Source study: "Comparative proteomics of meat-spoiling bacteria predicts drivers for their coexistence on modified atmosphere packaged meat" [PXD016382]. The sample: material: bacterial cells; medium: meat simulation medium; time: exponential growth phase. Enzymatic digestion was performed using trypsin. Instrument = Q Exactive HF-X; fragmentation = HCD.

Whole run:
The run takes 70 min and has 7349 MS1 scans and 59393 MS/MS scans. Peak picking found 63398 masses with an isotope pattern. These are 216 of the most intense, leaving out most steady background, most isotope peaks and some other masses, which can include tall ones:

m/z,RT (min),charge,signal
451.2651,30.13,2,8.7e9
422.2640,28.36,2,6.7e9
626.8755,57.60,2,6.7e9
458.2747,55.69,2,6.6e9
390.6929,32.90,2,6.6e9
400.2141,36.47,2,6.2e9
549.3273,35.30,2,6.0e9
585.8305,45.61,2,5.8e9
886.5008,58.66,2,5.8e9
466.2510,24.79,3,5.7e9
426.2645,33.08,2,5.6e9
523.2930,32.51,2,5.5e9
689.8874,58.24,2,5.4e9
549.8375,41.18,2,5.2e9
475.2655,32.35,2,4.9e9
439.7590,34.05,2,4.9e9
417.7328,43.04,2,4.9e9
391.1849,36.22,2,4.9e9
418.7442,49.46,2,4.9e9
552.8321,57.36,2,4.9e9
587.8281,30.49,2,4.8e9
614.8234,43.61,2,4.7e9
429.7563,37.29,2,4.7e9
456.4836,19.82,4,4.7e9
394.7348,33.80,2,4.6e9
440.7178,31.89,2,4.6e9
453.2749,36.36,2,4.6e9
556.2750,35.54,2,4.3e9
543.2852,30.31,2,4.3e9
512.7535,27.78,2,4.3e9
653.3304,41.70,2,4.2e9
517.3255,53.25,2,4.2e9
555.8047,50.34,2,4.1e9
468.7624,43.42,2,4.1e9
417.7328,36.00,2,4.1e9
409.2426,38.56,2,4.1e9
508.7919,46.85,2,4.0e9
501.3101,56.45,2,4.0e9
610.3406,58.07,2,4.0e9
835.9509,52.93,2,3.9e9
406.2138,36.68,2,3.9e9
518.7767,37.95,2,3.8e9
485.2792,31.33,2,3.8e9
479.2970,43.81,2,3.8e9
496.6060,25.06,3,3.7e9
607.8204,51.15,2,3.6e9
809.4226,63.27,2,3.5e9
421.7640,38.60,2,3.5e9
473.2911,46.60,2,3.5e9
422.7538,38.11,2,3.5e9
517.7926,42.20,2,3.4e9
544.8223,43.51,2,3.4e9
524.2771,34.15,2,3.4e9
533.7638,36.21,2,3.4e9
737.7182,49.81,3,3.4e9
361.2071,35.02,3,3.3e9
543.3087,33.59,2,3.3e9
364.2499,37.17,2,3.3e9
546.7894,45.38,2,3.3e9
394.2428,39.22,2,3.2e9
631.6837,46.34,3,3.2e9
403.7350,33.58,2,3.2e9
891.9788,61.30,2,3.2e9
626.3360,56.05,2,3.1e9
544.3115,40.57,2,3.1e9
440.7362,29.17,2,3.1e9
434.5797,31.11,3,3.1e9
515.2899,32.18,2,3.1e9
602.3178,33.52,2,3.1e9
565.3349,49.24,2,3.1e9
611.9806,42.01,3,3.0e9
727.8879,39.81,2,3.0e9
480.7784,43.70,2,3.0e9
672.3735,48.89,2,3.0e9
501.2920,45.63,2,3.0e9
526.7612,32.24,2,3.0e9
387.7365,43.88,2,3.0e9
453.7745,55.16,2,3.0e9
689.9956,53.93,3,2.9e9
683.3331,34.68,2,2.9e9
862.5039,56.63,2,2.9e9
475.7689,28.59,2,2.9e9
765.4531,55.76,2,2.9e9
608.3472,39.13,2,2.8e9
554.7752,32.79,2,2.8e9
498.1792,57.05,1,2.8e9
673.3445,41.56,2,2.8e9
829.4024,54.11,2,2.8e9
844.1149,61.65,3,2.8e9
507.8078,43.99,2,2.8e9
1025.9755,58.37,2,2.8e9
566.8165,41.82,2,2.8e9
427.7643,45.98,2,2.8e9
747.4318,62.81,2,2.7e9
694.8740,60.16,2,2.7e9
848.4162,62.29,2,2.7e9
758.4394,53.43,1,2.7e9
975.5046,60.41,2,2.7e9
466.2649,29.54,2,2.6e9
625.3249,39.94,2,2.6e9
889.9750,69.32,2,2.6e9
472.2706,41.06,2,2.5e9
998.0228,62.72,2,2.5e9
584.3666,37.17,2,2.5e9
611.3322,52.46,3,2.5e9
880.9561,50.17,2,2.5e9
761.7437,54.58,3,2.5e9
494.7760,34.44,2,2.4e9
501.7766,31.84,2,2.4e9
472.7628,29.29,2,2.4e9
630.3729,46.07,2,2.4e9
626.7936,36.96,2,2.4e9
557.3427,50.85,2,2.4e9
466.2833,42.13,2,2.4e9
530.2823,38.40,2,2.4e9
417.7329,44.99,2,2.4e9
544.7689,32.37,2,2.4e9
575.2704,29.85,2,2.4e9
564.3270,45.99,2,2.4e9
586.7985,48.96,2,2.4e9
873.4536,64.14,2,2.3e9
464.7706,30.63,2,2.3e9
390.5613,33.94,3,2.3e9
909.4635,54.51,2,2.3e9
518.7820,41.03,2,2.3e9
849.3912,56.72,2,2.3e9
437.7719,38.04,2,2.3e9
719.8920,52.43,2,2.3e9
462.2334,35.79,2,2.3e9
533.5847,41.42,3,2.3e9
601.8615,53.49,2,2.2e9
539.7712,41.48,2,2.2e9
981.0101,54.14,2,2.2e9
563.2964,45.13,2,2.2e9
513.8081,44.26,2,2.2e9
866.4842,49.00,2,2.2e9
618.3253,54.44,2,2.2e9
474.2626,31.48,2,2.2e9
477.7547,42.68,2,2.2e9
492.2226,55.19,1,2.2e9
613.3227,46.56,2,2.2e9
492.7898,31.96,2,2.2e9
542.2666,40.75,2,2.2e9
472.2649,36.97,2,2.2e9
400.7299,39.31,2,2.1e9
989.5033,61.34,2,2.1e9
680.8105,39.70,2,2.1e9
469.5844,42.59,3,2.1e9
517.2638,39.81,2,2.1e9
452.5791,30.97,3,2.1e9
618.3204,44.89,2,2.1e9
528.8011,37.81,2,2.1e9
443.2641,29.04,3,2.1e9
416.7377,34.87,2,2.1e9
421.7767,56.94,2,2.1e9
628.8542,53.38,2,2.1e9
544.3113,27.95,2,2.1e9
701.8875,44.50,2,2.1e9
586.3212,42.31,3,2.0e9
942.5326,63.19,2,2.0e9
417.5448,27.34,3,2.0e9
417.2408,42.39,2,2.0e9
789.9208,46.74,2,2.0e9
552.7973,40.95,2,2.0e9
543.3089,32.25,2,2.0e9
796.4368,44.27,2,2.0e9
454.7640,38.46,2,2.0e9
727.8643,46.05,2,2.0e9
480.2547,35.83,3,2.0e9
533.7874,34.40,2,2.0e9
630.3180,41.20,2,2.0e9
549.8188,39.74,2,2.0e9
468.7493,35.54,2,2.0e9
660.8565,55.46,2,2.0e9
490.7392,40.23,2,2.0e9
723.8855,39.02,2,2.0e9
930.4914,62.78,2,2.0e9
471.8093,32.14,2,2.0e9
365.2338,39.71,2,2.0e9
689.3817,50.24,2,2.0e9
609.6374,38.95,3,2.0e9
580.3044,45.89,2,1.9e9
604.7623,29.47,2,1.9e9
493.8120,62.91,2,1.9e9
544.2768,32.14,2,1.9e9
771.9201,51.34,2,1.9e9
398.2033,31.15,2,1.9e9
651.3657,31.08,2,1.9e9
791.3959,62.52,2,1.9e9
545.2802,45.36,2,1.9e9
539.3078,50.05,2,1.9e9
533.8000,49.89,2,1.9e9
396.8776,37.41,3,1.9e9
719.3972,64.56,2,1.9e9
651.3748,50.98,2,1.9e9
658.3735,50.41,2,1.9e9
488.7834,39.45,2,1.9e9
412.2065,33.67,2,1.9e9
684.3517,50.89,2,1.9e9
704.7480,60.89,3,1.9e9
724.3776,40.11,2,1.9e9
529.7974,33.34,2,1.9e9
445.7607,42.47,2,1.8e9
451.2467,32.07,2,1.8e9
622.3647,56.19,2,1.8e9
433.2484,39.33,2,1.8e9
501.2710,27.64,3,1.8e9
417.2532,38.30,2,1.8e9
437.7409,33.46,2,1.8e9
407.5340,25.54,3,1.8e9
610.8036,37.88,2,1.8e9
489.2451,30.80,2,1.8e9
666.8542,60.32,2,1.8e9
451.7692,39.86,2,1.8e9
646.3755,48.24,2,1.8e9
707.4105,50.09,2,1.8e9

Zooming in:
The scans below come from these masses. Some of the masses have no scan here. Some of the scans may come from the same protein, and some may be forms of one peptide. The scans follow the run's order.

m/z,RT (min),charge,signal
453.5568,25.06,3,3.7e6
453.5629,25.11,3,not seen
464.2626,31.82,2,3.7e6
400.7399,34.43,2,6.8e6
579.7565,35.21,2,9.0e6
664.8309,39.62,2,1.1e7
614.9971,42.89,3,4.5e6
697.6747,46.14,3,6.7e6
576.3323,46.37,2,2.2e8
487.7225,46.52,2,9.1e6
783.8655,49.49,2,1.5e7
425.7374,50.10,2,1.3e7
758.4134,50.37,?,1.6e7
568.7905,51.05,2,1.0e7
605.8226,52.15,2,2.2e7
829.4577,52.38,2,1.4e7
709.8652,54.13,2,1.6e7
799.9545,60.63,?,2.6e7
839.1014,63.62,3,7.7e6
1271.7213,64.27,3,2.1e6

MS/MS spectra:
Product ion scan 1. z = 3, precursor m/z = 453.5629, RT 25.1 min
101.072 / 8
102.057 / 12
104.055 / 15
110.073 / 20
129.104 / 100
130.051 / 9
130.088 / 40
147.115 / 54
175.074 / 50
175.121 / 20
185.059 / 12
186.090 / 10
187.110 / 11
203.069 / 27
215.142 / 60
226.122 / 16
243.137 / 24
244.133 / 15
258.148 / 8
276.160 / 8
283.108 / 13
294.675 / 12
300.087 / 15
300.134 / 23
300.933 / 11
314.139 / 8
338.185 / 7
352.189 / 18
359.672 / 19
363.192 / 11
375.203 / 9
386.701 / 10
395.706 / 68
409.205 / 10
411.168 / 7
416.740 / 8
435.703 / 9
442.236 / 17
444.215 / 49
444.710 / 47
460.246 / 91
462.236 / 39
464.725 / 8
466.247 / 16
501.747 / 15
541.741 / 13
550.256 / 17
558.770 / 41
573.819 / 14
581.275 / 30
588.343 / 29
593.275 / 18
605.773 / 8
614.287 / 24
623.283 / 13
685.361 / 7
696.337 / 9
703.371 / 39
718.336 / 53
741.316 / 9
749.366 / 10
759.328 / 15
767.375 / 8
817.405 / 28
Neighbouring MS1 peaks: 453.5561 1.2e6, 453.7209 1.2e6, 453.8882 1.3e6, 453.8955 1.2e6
Labelled peaks: 175.12 [y1 +R]; 338.19 [y2 +Y]; 466.25 [y3 +Q]; 581.28 [y4 +D]; 718.34 [y5 +H]; 359.67 [y5++]; 817.41 [y6 +V]; 409.21 [y6++]; 501.75 [y8++ +GQ]; 558.77 [y9++ +N]; 243.14 [b2 +LE]; 464.73 [y7-NH3++]; 550.26 [y9-NH3++]; 614.29 [y10-H2O++]; 215.14 [a2]; 300.13 [int(NGQ)]; 101.07 [imm Q]; 102.06 [imm E]; 110.07 [imm H]
Putative peptide: LENGQVHDQYR
Estimated confidence: 90%
Protein: Glycoside hydrolase family 1 protein (KIJ12_06030, A0A9Q3SXK1)

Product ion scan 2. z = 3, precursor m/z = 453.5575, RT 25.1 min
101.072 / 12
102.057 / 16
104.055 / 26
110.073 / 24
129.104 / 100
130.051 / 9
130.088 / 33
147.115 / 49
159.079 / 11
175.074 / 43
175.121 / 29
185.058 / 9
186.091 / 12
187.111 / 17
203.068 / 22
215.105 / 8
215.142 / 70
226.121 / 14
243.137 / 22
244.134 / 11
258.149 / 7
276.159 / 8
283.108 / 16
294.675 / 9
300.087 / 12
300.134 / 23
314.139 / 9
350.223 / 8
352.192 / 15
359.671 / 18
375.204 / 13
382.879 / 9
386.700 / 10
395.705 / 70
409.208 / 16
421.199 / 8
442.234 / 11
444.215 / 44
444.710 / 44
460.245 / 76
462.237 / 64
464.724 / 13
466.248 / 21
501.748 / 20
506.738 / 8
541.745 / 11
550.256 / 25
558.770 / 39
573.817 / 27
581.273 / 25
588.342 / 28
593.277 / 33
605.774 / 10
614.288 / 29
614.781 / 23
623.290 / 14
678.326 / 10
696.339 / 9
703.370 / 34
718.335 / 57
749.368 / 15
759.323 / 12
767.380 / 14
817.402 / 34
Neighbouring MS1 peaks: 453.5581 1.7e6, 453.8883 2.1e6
Same precursor as scan 1 and at about the same time. The peaks in common include scan 1's y3, y4, y5, y5++, y6, y6++, y8++ and y9++.
Labelled peaks: 175.12 [y1 +R]; 466.25 [y3 +QY]; 581.27 [y4 +D]; 718.34 [y5 +H]; 359.67 [y5++]; 817.40 [y6 +V]; 409.21 [y6++]; 501.75 [y8++ +GQ]; 558.77 [y9++ +N]; 623.29 [y10++ +E]; 243.14 [b2 +LE]; 464.72 [y7-NH3++]; 550.26 [y9-NH3++]; 614.29 [y10-H2O++]; 614.78 [y10-NH3++]; 215.14 [a2]; 300.13 [int(NGQ)]; 101.07 [imm Q]; 102.06 [imm E]; 110.07 [imm H]
Putative peptide: LENGQVHDQYR
Estimated confidence: 99%
Protein: Glycoside hydrolase family 1 protein (KIJ12_06030, A0A9Q3SXK1)

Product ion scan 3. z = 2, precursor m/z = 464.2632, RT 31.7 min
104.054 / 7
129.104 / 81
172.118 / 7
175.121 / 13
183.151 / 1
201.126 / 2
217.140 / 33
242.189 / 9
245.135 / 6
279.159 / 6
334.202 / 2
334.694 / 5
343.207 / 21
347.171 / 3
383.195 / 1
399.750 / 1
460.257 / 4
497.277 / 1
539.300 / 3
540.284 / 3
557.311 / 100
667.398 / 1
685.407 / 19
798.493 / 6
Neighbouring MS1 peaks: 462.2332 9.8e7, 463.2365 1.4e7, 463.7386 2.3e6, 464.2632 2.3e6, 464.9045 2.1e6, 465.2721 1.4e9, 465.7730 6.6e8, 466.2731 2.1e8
Labelled peaks: none made
Putative peptide: no confident match

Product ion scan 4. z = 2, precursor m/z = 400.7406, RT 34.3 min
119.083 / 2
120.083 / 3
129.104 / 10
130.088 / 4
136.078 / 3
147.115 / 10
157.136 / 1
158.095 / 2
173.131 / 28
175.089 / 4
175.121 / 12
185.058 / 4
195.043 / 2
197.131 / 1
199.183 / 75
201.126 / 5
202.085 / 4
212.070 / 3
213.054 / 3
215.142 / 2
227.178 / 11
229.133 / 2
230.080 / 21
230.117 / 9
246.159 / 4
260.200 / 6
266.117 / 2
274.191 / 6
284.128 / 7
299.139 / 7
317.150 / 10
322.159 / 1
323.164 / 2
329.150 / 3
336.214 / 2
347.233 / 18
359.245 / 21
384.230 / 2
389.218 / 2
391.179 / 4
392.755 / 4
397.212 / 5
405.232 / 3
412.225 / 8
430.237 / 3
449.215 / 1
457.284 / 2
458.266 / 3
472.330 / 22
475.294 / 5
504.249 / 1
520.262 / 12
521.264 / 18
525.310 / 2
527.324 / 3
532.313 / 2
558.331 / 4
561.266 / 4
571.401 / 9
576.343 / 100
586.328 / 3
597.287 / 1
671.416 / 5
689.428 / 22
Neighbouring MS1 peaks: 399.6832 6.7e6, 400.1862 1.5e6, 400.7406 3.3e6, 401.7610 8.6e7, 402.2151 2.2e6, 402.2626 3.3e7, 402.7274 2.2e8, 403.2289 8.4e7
Labelled peaks: 175.12 [y1 +R]; 246.16 [y2 +A]; 359.25 [y3 +I]; 472.33 [y4 +I]; 571.40 [y5 +V]; 230.08 [b2 +DN]; 329.15 [b3 +V]; 158.10 [y1-NH3]; 229.13 [y2-NH3]; 212.07 [b2-H2O]; 213.05 [b2-NH3]; 202.09 [a2]
Putative peptide: DNVIIAR
Estimated confidence: 99%
Protein: tRNA-specific adenosine deaminase (tadA, A0A9Q3SX06)

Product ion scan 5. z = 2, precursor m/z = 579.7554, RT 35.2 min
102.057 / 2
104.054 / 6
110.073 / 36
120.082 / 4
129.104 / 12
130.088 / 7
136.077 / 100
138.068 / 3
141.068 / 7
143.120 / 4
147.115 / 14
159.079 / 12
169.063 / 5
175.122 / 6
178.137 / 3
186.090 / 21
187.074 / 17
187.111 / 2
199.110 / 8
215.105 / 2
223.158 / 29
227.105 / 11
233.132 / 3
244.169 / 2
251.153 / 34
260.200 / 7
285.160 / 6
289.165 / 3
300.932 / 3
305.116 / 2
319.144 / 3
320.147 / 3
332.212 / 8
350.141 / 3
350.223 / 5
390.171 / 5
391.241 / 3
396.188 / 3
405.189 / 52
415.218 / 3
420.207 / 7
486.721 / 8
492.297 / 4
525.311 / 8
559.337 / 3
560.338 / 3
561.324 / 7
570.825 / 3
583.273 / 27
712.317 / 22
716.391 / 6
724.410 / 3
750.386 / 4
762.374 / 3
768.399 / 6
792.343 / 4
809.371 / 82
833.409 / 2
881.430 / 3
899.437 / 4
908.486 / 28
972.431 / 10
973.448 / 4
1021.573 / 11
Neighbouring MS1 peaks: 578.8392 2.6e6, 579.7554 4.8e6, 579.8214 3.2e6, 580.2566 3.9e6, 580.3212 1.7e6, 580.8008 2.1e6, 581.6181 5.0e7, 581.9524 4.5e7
Labelled peaks: 175.12 [y1 +R]; 289.17 [y2 +N]; 420.21 [y3 +M]; 583.27 [y4 +Y]; 712.32 [y5 +E]; 809.37 [y6 +P]; 405.19 [y6++]; 972.43 [y7 +Y]; 486.72 [y7++]; 187.07 [b2 +GE]; 350.14 [b3 +Y]; 792.34 [y6-NH3]; 396.19 [y6-H2O++]; 169.06 [b2-H2O]; 159.08 [a2]; 199.11 [int(PE-CO)]; 227.11 [int(PE)]; 390.17 [int(EYP)]; 102.06 [imm E]; 104.05 [imm M]; 136.08 [imm Y]
Putative peptide: GEYPEYMNR
Estimated confidence: 99%
Protein: Glycoside hydrolase family 1 protein (KIJ12_06030, A0A9Q3SXK1)
Probably co-isolated: HLVTSETMLK, charge 2, m/z 579.82; its peaks: 147.12 [y1]; 251.15 [b2]; 260.20 [y2]; 350.22 [b3]; 391.24 [y3]; 768.40 [b7]; 899.44 [b8]; 908.49 [y8]; 1021.57 [y9]

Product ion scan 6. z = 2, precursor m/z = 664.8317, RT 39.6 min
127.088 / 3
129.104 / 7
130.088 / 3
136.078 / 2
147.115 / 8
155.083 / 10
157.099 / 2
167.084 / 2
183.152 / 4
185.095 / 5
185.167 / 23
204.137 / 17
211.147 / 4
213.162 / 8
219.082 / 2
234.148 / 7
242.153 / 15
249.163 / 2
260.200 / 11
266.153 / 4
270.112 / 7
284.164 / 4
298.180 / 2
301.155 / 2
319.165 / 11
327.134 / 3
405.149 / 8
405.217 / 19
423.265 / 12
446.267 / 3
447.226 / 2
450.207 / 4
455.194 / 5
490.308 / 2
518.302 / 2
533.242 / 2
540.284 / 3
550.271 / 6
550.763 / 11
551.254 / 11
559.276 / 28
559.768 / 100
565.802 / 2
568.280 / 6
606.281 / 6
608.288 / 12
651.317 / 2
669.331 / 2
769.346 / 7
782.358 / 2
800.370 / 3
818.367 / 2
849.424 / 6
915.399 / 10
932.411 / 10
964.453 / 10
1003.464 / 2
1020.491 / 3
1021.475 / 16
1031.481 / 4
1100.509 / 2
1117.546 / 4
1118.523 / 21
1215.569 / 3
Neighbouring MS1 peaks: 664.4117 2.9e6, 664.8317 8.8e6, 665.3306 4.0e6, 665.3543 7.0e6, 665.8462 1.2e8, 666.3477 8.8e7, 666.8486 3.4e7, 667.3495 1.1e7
Labelled peaks: 147.12 [y1 +K]; 234.15 [y2 +S]; 606.28 [y6]; 769.35 [y7 +Y]; 932.41 [y8 +Y]; 1031.48 [y9 +V]; 1118.52 [y10 +S]; 1215.57 [y11 +P]; 608.29 [y11++]; 211.15 [b2 +IP]; 298.18 [b3 +S]; 129.10 [y1-H2O]; 130.09 [y1-NH3]; 1100.51 [y10-H2O]; 183.15 [a2]; 136.08 [imm Y]
Putative peptide: IPSVYYGAEDSK
Estimated confidence: 90%
Protein: tRNA-specific adenosine deaminase (tadA, A0A9Q3SX06)

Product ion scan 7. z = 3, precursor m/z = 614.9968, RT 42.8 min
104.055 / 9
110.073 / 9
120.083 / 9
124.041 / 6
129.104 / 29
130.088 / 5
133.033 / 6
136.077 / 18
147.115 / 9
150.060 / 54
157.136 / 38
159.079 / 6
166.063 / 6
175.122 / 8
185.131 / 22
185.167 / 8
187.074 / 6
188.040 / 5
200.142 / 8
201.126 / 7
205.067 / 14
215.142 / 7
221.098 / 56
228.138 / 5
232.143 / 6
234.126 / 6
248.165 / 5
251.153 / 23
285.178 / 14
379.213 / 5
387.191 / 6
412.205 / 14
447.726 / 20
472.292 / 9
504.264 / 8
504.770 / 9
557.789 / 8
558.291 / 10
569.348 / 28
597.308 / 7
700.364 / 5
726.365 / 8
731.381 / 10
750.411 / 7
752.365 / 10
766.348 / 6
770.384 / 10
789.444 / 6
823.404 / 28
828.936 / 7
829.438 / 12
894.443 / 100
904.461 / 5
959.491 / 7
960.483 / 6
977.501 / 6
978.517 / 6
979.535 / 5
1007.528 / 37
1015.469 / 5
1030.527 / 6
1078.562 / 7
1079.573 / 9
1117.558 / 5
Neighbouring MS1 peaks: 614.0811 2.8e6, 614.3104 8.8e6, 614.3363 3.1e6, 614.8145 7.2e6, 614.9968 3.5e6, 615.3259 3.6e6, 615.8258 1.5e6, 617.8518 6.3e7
Labelled peaks: none made
Putative peptide: no reliable match

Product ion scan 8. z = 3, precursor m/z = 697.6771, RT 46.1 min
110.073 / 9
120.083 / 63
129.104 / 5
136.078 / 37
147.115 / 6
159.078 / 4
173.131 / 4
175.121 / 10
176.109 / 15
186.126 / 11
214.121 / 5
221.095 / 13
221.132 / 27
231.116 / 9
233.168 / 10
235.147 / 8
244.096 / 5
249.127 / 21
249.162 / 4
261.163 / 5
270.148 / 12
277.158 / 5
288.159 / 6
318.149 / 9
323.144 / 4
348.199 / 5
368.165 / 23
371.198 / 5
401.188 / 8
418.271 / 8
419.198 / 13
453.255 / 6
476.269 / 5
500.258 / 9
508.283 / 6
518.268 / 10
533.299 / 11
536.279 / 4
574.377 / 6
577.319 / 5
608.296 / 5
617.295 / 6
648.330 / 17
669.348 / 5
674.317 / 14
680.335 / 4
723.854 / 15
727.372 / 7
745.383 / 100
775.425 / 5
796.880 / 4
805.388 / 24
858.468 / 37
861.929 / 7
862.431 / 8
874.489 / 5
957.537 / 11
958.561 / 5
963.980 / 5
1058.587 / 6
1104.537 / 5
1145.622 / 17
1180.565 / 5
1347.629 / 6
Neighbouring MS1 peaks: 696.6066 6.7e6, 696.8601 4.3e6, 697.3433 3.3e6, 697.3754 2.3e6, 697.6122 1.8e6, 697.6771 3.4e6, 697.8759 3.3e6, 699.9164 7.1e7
Labelled peaks: 175.12 [y1 +R]; 574.38 [y5]; 874.49 [y8 +NGE]; 1104.54 [y10 +DD]; 1347.63 [y12 +DQ]; 674.32 [y12++]; 723.85 [y13++ +V]; 805.39 [y14++ +Y]; 861.93 [y15++ +I]; 963.98 [y17++ +GF]; 221.10 [b2 +YG]; 368.17 [b3 +F]; 608.30 [y11-NH3++]; 796.88 [y14-NH3++]; 244.10 [int(GEG)]; 120.08 [imm F]; 136.08 [imm Y]; 862.43 [y15++ 13C]
Putative peptide: YGFIYVDQDDNGEGTLKR isolated at M+1
Estimated confidence: 99%
Protein: Glycoside hydrolase family 1 protein (KIJ12_06030, A0A9Q3SXK1)

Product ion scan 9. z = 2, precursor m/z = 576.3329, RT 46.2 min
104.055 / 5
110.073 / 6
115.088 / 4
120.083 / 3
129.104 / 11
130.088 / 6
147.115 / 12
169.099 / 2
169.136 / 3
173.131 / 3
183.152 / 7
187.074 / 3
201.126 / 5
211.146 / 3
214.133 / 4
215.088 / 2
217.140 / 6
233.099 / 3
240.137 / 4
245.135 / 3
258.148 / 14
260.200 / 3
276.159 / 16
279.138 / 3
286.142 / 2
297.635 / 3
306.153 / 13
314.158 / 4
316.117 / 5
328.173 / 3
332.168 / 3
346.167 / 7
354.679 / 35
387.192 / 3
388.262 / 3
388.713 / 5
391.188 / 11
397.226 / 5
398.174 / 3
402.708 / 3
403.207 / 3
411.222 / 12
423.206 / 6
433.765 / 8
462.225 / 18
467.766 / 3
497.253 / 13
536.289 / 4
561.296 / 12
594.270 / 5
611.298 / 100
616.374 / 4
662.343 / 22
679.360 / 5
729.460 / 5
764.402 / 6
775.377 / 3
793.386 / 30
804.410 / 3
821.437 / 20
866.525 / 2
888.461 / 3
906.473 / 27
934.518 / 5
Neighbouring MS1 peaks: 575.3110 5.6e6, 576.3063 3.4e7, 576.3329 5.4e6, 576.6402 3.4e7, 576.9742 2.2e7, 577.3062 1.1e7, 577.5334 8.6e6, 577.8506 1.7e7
Labelled peaks: none made
Putative peptide: unassigned

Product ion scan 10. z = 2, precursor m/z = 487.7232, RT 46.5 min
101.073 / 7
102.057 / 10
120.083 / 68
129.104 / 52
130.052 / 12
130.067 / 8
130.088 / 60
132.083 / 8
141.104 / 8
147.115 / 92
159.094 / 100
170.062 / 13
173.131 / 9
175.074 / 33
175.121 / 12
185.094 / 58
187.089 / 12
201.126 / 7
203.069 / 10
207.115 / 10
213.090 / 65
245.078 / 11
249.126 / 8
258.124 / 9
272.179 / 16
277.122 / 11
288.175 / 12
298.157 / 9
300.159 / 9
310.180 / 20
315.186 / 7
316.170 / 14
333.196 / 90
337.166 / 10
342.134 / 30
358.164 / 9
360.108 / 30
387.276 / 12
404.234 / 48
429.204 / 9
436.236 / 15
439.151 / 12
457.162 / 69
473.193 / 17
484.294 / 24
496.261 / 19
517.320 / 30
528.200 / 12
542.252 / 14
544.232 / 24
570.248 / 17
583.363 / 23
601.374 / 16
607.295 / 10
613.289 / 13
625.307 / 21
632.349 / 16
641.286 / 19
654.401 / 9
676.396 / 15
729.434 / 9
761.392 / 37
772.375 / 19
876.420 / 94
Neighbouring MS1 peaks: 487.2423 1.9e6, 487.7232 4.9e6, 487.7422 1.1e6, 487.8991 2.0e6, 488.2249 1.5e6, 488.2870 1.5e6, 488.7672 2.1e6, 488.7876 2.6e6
Labelled peaks: 147.12 [y1 +K]; 310.18 [y2 +Y]; 496.26 [y3 +W]; 625.31 [y4 +E]; 772.38 [y5 +F]; 203.07 [b2 +DS]; 129.10 [y1-H2O]; 130.09 [y1-NH3]; 607.30 [y4-H2O]; 175.07 [a2]; 102.06 [imm E]; 120.08 [imm F]; 159.09 [imm W]
Putative peptide: DSFEWYK
Estimated confidence: 99%
Protein: Glycoside hydrolase family 1 protein (KIJ12_06030, A0A9Q3SXK1)

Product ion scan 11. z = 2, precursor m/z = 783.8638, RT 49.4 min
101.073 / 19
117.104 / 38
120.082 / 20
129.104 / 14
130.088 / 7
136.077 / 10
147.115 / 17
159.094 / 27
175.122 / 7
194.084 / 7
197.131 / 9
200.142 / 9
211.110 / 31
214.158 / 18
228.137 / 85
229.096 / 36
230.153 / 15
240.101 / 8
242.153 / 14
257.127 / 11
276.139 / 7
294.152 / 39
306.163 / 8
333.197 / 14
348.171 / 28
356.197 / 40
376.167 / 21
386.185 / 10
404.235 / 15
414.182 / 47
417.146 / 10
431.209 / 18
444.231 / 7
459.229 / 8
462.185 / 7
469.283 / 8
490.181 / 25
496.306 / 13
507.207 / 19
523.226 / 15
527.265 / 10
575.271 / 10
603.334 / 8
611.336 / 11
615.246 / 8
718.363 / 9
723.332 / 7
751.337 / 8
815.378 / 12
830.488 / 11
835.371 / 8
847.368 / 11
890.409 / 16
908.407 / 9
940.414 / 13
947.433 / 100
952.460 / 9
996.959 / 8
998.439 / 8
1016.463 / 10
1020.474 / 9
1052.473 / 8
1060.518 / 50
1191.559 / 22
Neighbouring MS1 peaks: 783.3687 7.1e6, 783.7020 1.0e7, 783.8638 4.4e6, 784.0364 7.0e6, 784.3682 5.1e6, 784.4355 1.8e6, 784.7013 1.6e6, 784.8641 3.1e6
Labelled peaks: none made
Putative peptide: none found

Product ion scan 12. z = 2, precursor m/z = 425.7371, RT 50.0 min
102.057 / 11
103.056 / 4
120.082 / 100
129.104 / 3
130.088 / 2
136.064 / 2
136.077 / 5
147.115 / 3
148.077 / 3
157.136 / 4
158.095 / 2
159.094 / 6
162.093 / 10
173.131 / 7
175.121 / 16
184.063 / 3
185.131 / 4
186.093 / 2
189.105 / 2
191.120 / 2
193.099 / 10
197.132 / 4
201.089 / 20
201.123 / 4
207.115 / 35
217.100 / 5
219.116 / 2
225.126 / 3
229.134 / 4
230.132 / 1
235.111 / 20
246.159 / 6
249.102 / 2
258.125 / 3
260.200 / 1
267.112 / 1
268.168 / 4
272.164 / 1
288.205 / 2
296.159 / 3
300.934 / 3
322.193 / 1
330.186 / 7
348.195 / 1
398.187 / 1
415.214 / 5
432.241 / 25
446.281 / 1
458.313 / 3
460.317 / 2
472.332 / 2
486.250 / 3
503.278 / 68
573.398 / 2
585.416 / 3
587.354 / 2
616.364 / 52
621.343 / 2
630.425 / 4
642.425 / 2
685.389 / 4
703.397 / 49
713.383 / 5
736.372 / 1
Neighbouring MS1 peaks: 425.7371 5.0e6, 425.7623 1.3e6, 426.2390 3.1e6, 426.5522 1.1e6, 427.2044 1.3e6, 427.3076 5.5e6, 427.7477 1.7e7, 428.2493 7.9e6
Labelled peaks: 175.12 [y1 +R]; 246.16 [y2 +A]; 432.24 [y3 +W]; 503.28 [y4 +A]; 616.36 [y5 +I]; 703.40 [y6 +S]; 235.11 [b2 +FS]; 348.20 [b3 +I]; 158.10 [y1-NH3]; 229.13 [y2-NH3]; 415.21 [y3-NH3]; 486.25 [y4-NH3]; 685.39 [y6-H2O]; 217.10 [b2-H2O]; 330.19 [b3-H2O]; 207.12 [a2]; 157.14 [int(IA-CO)]; 185.13 [int(IA)]; 230.13 [int(AW-CO)]; 258.13 [int(AW)]; 272.16 [int(SIA)]; 120.08 [imm F]; 159.09 [imm W]
Putative peptide: FSIAWAR
Estimated confidence: 99%
Protein: Glycoside hydrolase family 1 protein (KIJ12_06030, A0A9Q3SXK1)

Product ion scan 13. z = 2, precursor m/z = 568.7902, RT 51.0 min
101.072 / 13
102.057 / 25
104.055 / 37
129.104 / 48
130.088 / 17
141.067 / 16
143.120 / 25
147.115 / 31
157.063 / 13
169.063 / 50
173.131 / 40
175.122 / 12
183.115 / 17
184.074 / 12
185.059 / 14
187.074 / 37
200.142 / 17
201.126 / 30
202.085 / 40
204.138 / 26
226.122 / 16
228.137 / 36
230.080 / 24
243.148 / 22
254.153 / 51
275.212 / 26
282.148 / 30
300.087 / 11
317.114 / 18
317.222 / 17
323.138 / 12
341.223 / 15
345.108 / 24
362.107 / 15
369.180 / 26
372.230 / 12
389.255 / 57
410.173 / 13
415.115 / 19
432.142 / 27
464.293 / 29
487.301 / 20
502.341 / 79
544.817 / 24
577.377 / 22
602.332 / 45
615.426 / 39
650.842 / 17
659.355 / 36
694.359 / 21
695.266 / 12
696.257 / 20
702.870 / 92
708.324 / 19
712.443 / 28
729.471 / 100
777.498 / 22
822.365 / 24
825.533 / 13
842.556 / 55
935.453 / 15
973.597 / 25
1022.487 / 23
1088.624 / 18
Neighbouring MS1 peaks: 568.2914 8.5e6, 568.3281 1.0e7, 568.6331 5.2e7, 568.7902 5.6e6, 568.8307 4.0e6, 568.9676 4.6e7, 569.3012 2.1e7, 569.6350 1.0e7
Labelled peaks: 175.12 [y1 +R]; 708.32 [y5]; 822.37 [y6 +N]; 935.45 [y7 +L]; 1022.49 [y8 +S]; 201.13 [b2 +IS]; 183.12 [b2-H2O]; 173.13 [a2]; 104.06 [imm M]
Putative peptide: ISLNTMWDR isolated at M+1
Estimated confidence: 85%
Competing matches: something unlisted 15%
Protein: Glycoside hydrolase family 1 protein (KIJ12_06030, A0A9Q3SXK1)

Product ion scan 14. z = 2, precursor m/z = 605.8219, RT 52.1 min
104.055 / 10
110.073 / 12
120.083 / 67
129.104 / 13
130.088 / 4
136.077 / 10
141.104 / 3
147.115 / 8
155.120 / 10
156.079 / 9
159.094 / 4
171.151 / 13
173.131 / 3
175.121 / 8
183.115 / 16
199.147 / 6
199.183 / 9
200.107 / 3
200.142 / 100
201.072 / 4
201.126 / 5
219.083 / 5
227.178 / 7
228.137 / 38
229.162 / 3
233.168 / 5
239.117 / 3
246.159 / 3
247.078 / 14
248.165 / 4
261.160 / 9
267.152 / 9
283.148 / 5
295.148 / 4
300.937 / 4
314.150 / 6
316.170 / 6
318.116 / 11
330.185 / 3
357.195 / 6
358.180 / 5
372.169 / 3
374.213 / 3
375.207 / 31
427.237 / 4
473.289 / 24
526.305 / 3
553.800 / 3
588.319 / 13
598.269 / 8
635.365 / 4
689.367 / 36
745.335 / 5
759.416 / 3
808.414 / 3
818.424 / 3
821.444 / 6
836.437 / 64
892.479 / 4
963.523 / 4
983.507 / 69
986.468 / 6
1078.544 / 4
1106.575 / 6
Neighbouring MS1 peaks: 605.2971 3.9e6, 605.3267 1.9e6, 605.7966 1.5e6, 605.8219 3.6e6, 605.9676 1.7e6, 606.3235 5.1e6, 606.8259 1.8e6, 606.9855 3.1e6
Labelled peaks: 175.12 [y1 +R]; 246.16 [y2 +A]; 473.29 [y4 +VQ]; 588.32 [y5 +D]; 689.37 [y6 +T]; 836.44 [y7 +F]; 983.51 [y8 +F]; 228.14 [b2 +NL]; 375.21 [b3 +F]; 818.42 [y7-H2O]; 357.20 [b3-H2O]; 358.18 [b3-NH3]; 200.14 [a2]; 200.11 [int(QA)]; 267.15 [int(FF-CO)]; 295.15 [int(FF)]; 120.08 [imm F]
Putative peptide: NLFFTDVQAR
Estimated confidence: 99%
Protein: Glycoside hydrolase family 1 protein (KIJ12_06030, A0A9Q3SXK1)
Probably co-isolated: MDAAWNFINK, charge 2, m/z 605.30; its peaks: 147.12 [y1]; 247.08 [b2]; 261.16 [y2]; 318.12 [b3]; 821.44 [y6]; 892.48 [y7]; 1078.54 [y9]

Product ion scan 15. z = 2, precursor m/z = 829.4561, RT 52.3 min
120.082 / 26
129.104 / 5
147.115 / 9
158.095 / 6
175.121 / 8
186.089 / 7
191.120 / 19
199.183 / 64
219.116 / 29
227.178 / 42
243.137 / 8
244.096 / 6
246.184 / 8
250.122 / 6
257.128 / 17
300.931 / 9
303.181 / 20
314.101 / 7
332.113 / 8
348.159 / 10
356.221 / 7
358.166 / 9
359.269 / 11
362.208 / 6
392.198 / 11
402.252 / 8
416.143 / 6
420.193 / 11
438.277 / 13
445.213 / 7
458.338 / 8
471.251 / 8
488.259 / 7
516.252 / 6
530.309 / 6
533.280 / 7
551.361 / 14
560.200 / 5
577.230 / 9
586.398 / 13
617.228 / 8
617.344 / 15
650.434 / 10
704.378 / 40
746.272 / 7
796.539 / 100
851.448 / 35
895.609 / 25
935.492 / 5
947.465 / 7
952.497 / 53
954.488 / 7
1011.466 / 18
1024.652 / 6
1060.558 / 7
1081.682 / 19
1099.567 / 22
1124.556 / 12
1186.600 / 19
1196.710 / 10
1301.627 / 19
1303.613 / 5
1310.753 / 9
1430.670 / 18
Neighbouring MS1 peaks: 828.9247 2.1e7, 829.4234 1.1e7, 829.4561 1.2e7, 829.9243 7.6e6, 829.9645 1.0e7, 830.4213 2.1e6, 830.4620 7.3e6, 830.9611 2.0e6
Labelled peaks: 147.12 [y1 +K]; 246.18 [y2 +V]; 359.27 [y3 +I]; 458.34 [y4 +V]; 586.40 [y6 +GA]; 796.54 [y8 +PI]; 895.61 [y9 +V]; 1024.65 [y10 +E]; 1081.68 [y11 +G]; 1196.71 [y12 +D]; 1310.75 [y13 +N]; 219.12 [b2 +FA]; 348.16 [b3 +E]; 577.23 [b5 +ND]; 129.10 [y1-H2O]; 560.20 [b5-NH3]; 617.23 [b6-NH3]; 746.27 [b7-NH3]; 191.12 [a2]; 416.14 [int(ENDG)]; 438.28 [int(PIGAV)]; 551.36 [int(PIGAVI)]; 120.08 [imm F]
Putative peptide: FAENDGEVPIGAVIVK
Estimated confidence: 99%
Protein: tRNA-specific adenosine deaminase (tadA, A0A9Q3SX06)
Probably co-isolated: LLEDSFTFSSQVGAR, charge 2, m/z 828.93; its peaks: 175.12 [y1]; 227.18 [b2]; 303.18 [y3]; 356.22 [b3]; 402.25 [y4]; 471.25 [b4]; 530.31 [y5]; 617.34 [y6]; 704.38 [y7]; 851.45 [y8]; 952.50 [y9]; 1099.57 [y10]; 1186.60 [y11]; 1301.63 [y12]; 1430.67 [y13]

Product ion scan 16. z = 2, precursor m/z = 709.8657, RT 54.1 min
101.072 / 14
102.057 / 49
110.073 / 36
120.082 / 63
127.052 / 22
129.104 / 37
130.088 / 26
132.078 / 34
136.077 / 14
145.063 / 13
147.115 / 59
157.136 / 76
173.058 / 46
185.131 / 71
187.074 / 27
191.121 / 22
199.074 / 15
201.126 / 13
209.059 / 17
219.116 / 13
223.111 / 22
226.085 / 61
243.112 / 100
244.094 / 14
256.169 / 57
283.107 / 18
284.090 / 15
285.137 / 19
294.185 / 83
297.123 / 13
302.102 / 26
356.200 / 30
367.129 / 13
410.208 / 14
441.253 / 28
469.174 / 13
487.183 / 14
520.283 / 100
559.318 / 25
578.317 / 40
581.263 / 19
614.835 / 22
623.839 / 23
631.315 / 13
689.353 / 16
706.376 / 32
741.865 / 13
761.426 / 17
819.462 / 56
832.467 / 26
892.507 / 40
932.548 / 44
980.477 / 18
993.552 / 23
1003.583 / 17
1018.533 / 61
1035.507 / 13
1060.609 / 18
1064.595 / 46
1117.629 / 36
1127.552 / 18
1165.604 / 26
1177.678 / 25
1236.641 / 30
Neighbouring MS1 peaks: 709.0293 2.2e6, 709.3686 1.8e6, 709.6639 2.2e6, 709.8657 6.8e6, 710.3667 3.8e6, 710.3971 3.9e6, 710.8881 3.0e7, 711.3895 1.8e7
Labelled peaks: 147.12 [y1 +K]; 294.19 [y2 +F]; 441.25 [y3 +F]; 578.32 [y4 +H]; 706.38 [y5 +Q]; 819.46 [y6 +L]; 932.55 [y7 +L]; 1003.58 [y8 +A]; 1060.61 [y9 +G]; 1117.63 [y10 +G]; 559.32 [y10++]; 623.84 [y11++ +E]; 173.06 [b2 +GD]; 302.10 [b3 +E]; 487.18 [b6 +GGA]; 129.10 [y1-H2O]; 130.09 [y1-NH3]; 689.35 [y5-NH3]; 614.84 [y11-H2O++]; 284.09 [b3-H2O]; 469.17 [b6-H2O]; 145.06 [a2]; 226.09 [int(EGG-H2O)]; 244.09 [int(EGG)]; 101.07 [imm Q]; 102.06 [imm E]; 110.07 [imm H]; 120.08 [imm F]
Putative peptide: GDEGGALLQHFFK
Estimated confidence: 99%
Protein: tRNA-specific adenosine deaminase (tadA, A0A9Q3SX06)

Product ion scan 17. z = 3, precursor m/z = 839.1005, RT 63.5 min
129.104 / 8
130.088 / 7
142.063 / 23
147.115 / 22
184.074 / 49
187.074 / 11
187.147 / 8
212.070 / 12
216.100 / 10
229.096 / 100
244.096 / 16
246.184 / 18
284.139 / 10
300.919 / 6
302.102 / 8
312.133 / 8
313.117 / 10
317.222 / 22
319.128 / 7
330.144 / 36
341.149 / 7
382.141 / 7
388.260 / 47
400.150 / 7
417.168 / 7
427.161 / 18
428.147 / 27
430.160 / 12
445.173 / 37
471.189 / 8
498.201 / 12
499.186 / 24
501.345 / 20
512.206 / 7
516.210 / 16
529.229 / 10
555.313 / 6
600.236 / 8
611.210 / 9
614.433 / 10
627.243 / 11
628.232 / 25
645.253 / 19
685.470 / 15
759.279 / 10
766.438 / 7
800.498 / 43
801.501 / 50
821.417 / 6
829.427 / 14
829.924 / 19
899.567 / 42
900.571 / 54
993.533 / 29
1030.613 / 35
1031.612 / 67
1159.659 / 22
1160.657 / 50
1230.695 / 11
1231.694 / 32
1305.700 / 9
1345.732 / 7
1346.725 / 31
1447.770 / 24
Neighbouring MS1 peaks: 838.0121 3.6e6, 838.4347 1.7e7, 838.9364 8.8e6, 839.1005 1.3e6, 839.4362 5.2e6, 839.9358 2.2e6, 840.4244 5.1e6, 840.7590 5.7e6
Labelled peaks: 147.12 [y1 +K]; 1305.70 [y11]; 993.53 [y18++]; 187.07 [b2 +GE]; 302.10 [b3 +D]; 430.16 [b4 +Q]; 529.23 [b5 +V]; 129.10 [y1-H2O]; 130.09 [y1-NH3]; 512.21 [b5-NH3]
Putative peptide: GEDQVPNEAGLVFYDHVLAELAK isolated at M+1
Estimated confidence: 85%
Competing matches: something unlisted 15%
Protein: Glycoside hydrolase family 1 protein (KIJ12_06030, A0A9Q3SXK1)

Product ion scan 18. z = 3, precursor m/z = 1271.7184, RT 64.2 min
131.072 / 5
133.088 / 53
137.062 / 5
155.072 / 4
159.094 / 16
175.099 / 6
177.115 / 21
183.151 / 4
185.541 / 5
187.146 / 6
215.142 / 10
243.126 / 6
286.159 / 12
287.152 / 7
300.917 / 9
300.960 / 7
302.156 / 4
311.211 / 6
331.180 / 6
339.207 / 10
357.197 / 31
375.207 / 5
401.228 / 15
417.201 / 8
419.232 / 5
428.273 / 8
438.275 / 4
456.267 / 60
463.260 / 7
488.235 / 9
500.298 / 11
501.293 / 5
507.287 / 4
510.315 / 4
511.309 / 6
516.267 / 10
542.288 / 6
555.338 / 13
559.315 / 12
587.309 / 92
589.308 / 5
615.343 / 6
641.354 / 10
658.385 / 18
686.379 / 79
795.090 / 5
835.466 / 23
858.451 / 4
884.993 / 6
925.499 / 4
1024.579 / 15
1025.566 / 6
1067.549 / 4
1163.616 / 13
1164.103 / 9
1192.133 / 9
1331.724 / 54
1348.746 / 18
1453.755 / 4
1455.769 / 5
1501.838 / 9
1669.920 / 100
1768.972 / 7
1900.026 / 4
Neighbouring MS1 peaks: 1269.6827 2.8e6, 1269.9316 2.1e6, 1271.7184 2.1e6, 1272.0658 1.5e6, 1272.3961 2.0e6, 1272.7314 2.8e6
Labelled peaks: none made
Putative peptide: no reliable match

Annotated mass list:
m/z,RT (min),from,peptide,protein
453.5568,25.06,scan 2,LENGQVHDQYR,Glycoside hydrolase family 1 protein (A0A9Q3SXK1)
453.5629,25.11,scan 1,LENGQVHDQYR,Glycoside hydrolase family 1 protein (A0A9Q3SXK1)
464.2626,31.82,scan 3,unassigned,-
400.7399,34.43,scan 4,DNVIIAR,tadA
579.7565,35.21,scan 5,GEYPEYMNR,Glycoside hydrolase family 1 protein (A0A9Q3SXK1)
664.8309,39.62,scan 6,IPSVYYGAEDSK,tadA
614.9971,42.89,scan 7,unassigned,-
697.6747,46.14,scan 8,YGFIYVDQDDNGEGTLKR isolated at M+1,Glycoside hydrolase family 1 protein (A0A9Q3SXK1)
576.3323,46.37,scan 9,unassigned,-
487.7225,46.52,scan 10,DSFEWYK,Glycoside hydrolase family 1 protein (A0A9Q3SXK1)
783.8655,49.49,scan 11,unassigned,-
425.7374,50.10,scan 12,FSIAWAR,Glycoside hydrolase family 1 protein (A0A9Q3SXK1)
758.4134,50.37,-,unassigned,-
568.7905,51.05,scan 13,ISLNTMWDR isolated at M+1,Glycoside hydrolase family 1 protein (A0A9Q3SXK1)
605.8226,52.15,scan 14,NLFFTDVQAR,Glycoside hydrolase family 1 protein (A0A9Q3SXK1)
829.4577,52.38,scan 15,FAENDGEVPIGAVIVK,tadA
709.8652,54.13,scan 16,GDEGGALLQHFFK,tadA
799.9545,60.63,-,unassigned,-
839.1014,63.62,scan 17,GEDQVPNEAGLVFYDHVLAELAK isolated at M+1,Glycoside hydrolase family 1 protein (A0A9Q3SXK1)
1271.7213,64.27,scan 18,unassigned,-

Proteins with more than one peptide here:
- Scans 1, 2, 5, 8, 10, 12, 13, 14 and 17: 8 peptides of Glycoside hydrolase family 1 protein (KIJ12_06030, A0A9Q3SXK1). These scans cover residues 102-108, 113-135, 275-293, 367-375, 393-403, 447-464 and 468-474 of its 484 residues.
- Scans 4, 6, 15 and 16: 4 peptides of tRNA-specific adenosine deaminase (tadA, A0A9Q3SX06). These scans cover residues 25-47, 103-114 and 142-154 of its 165 residues.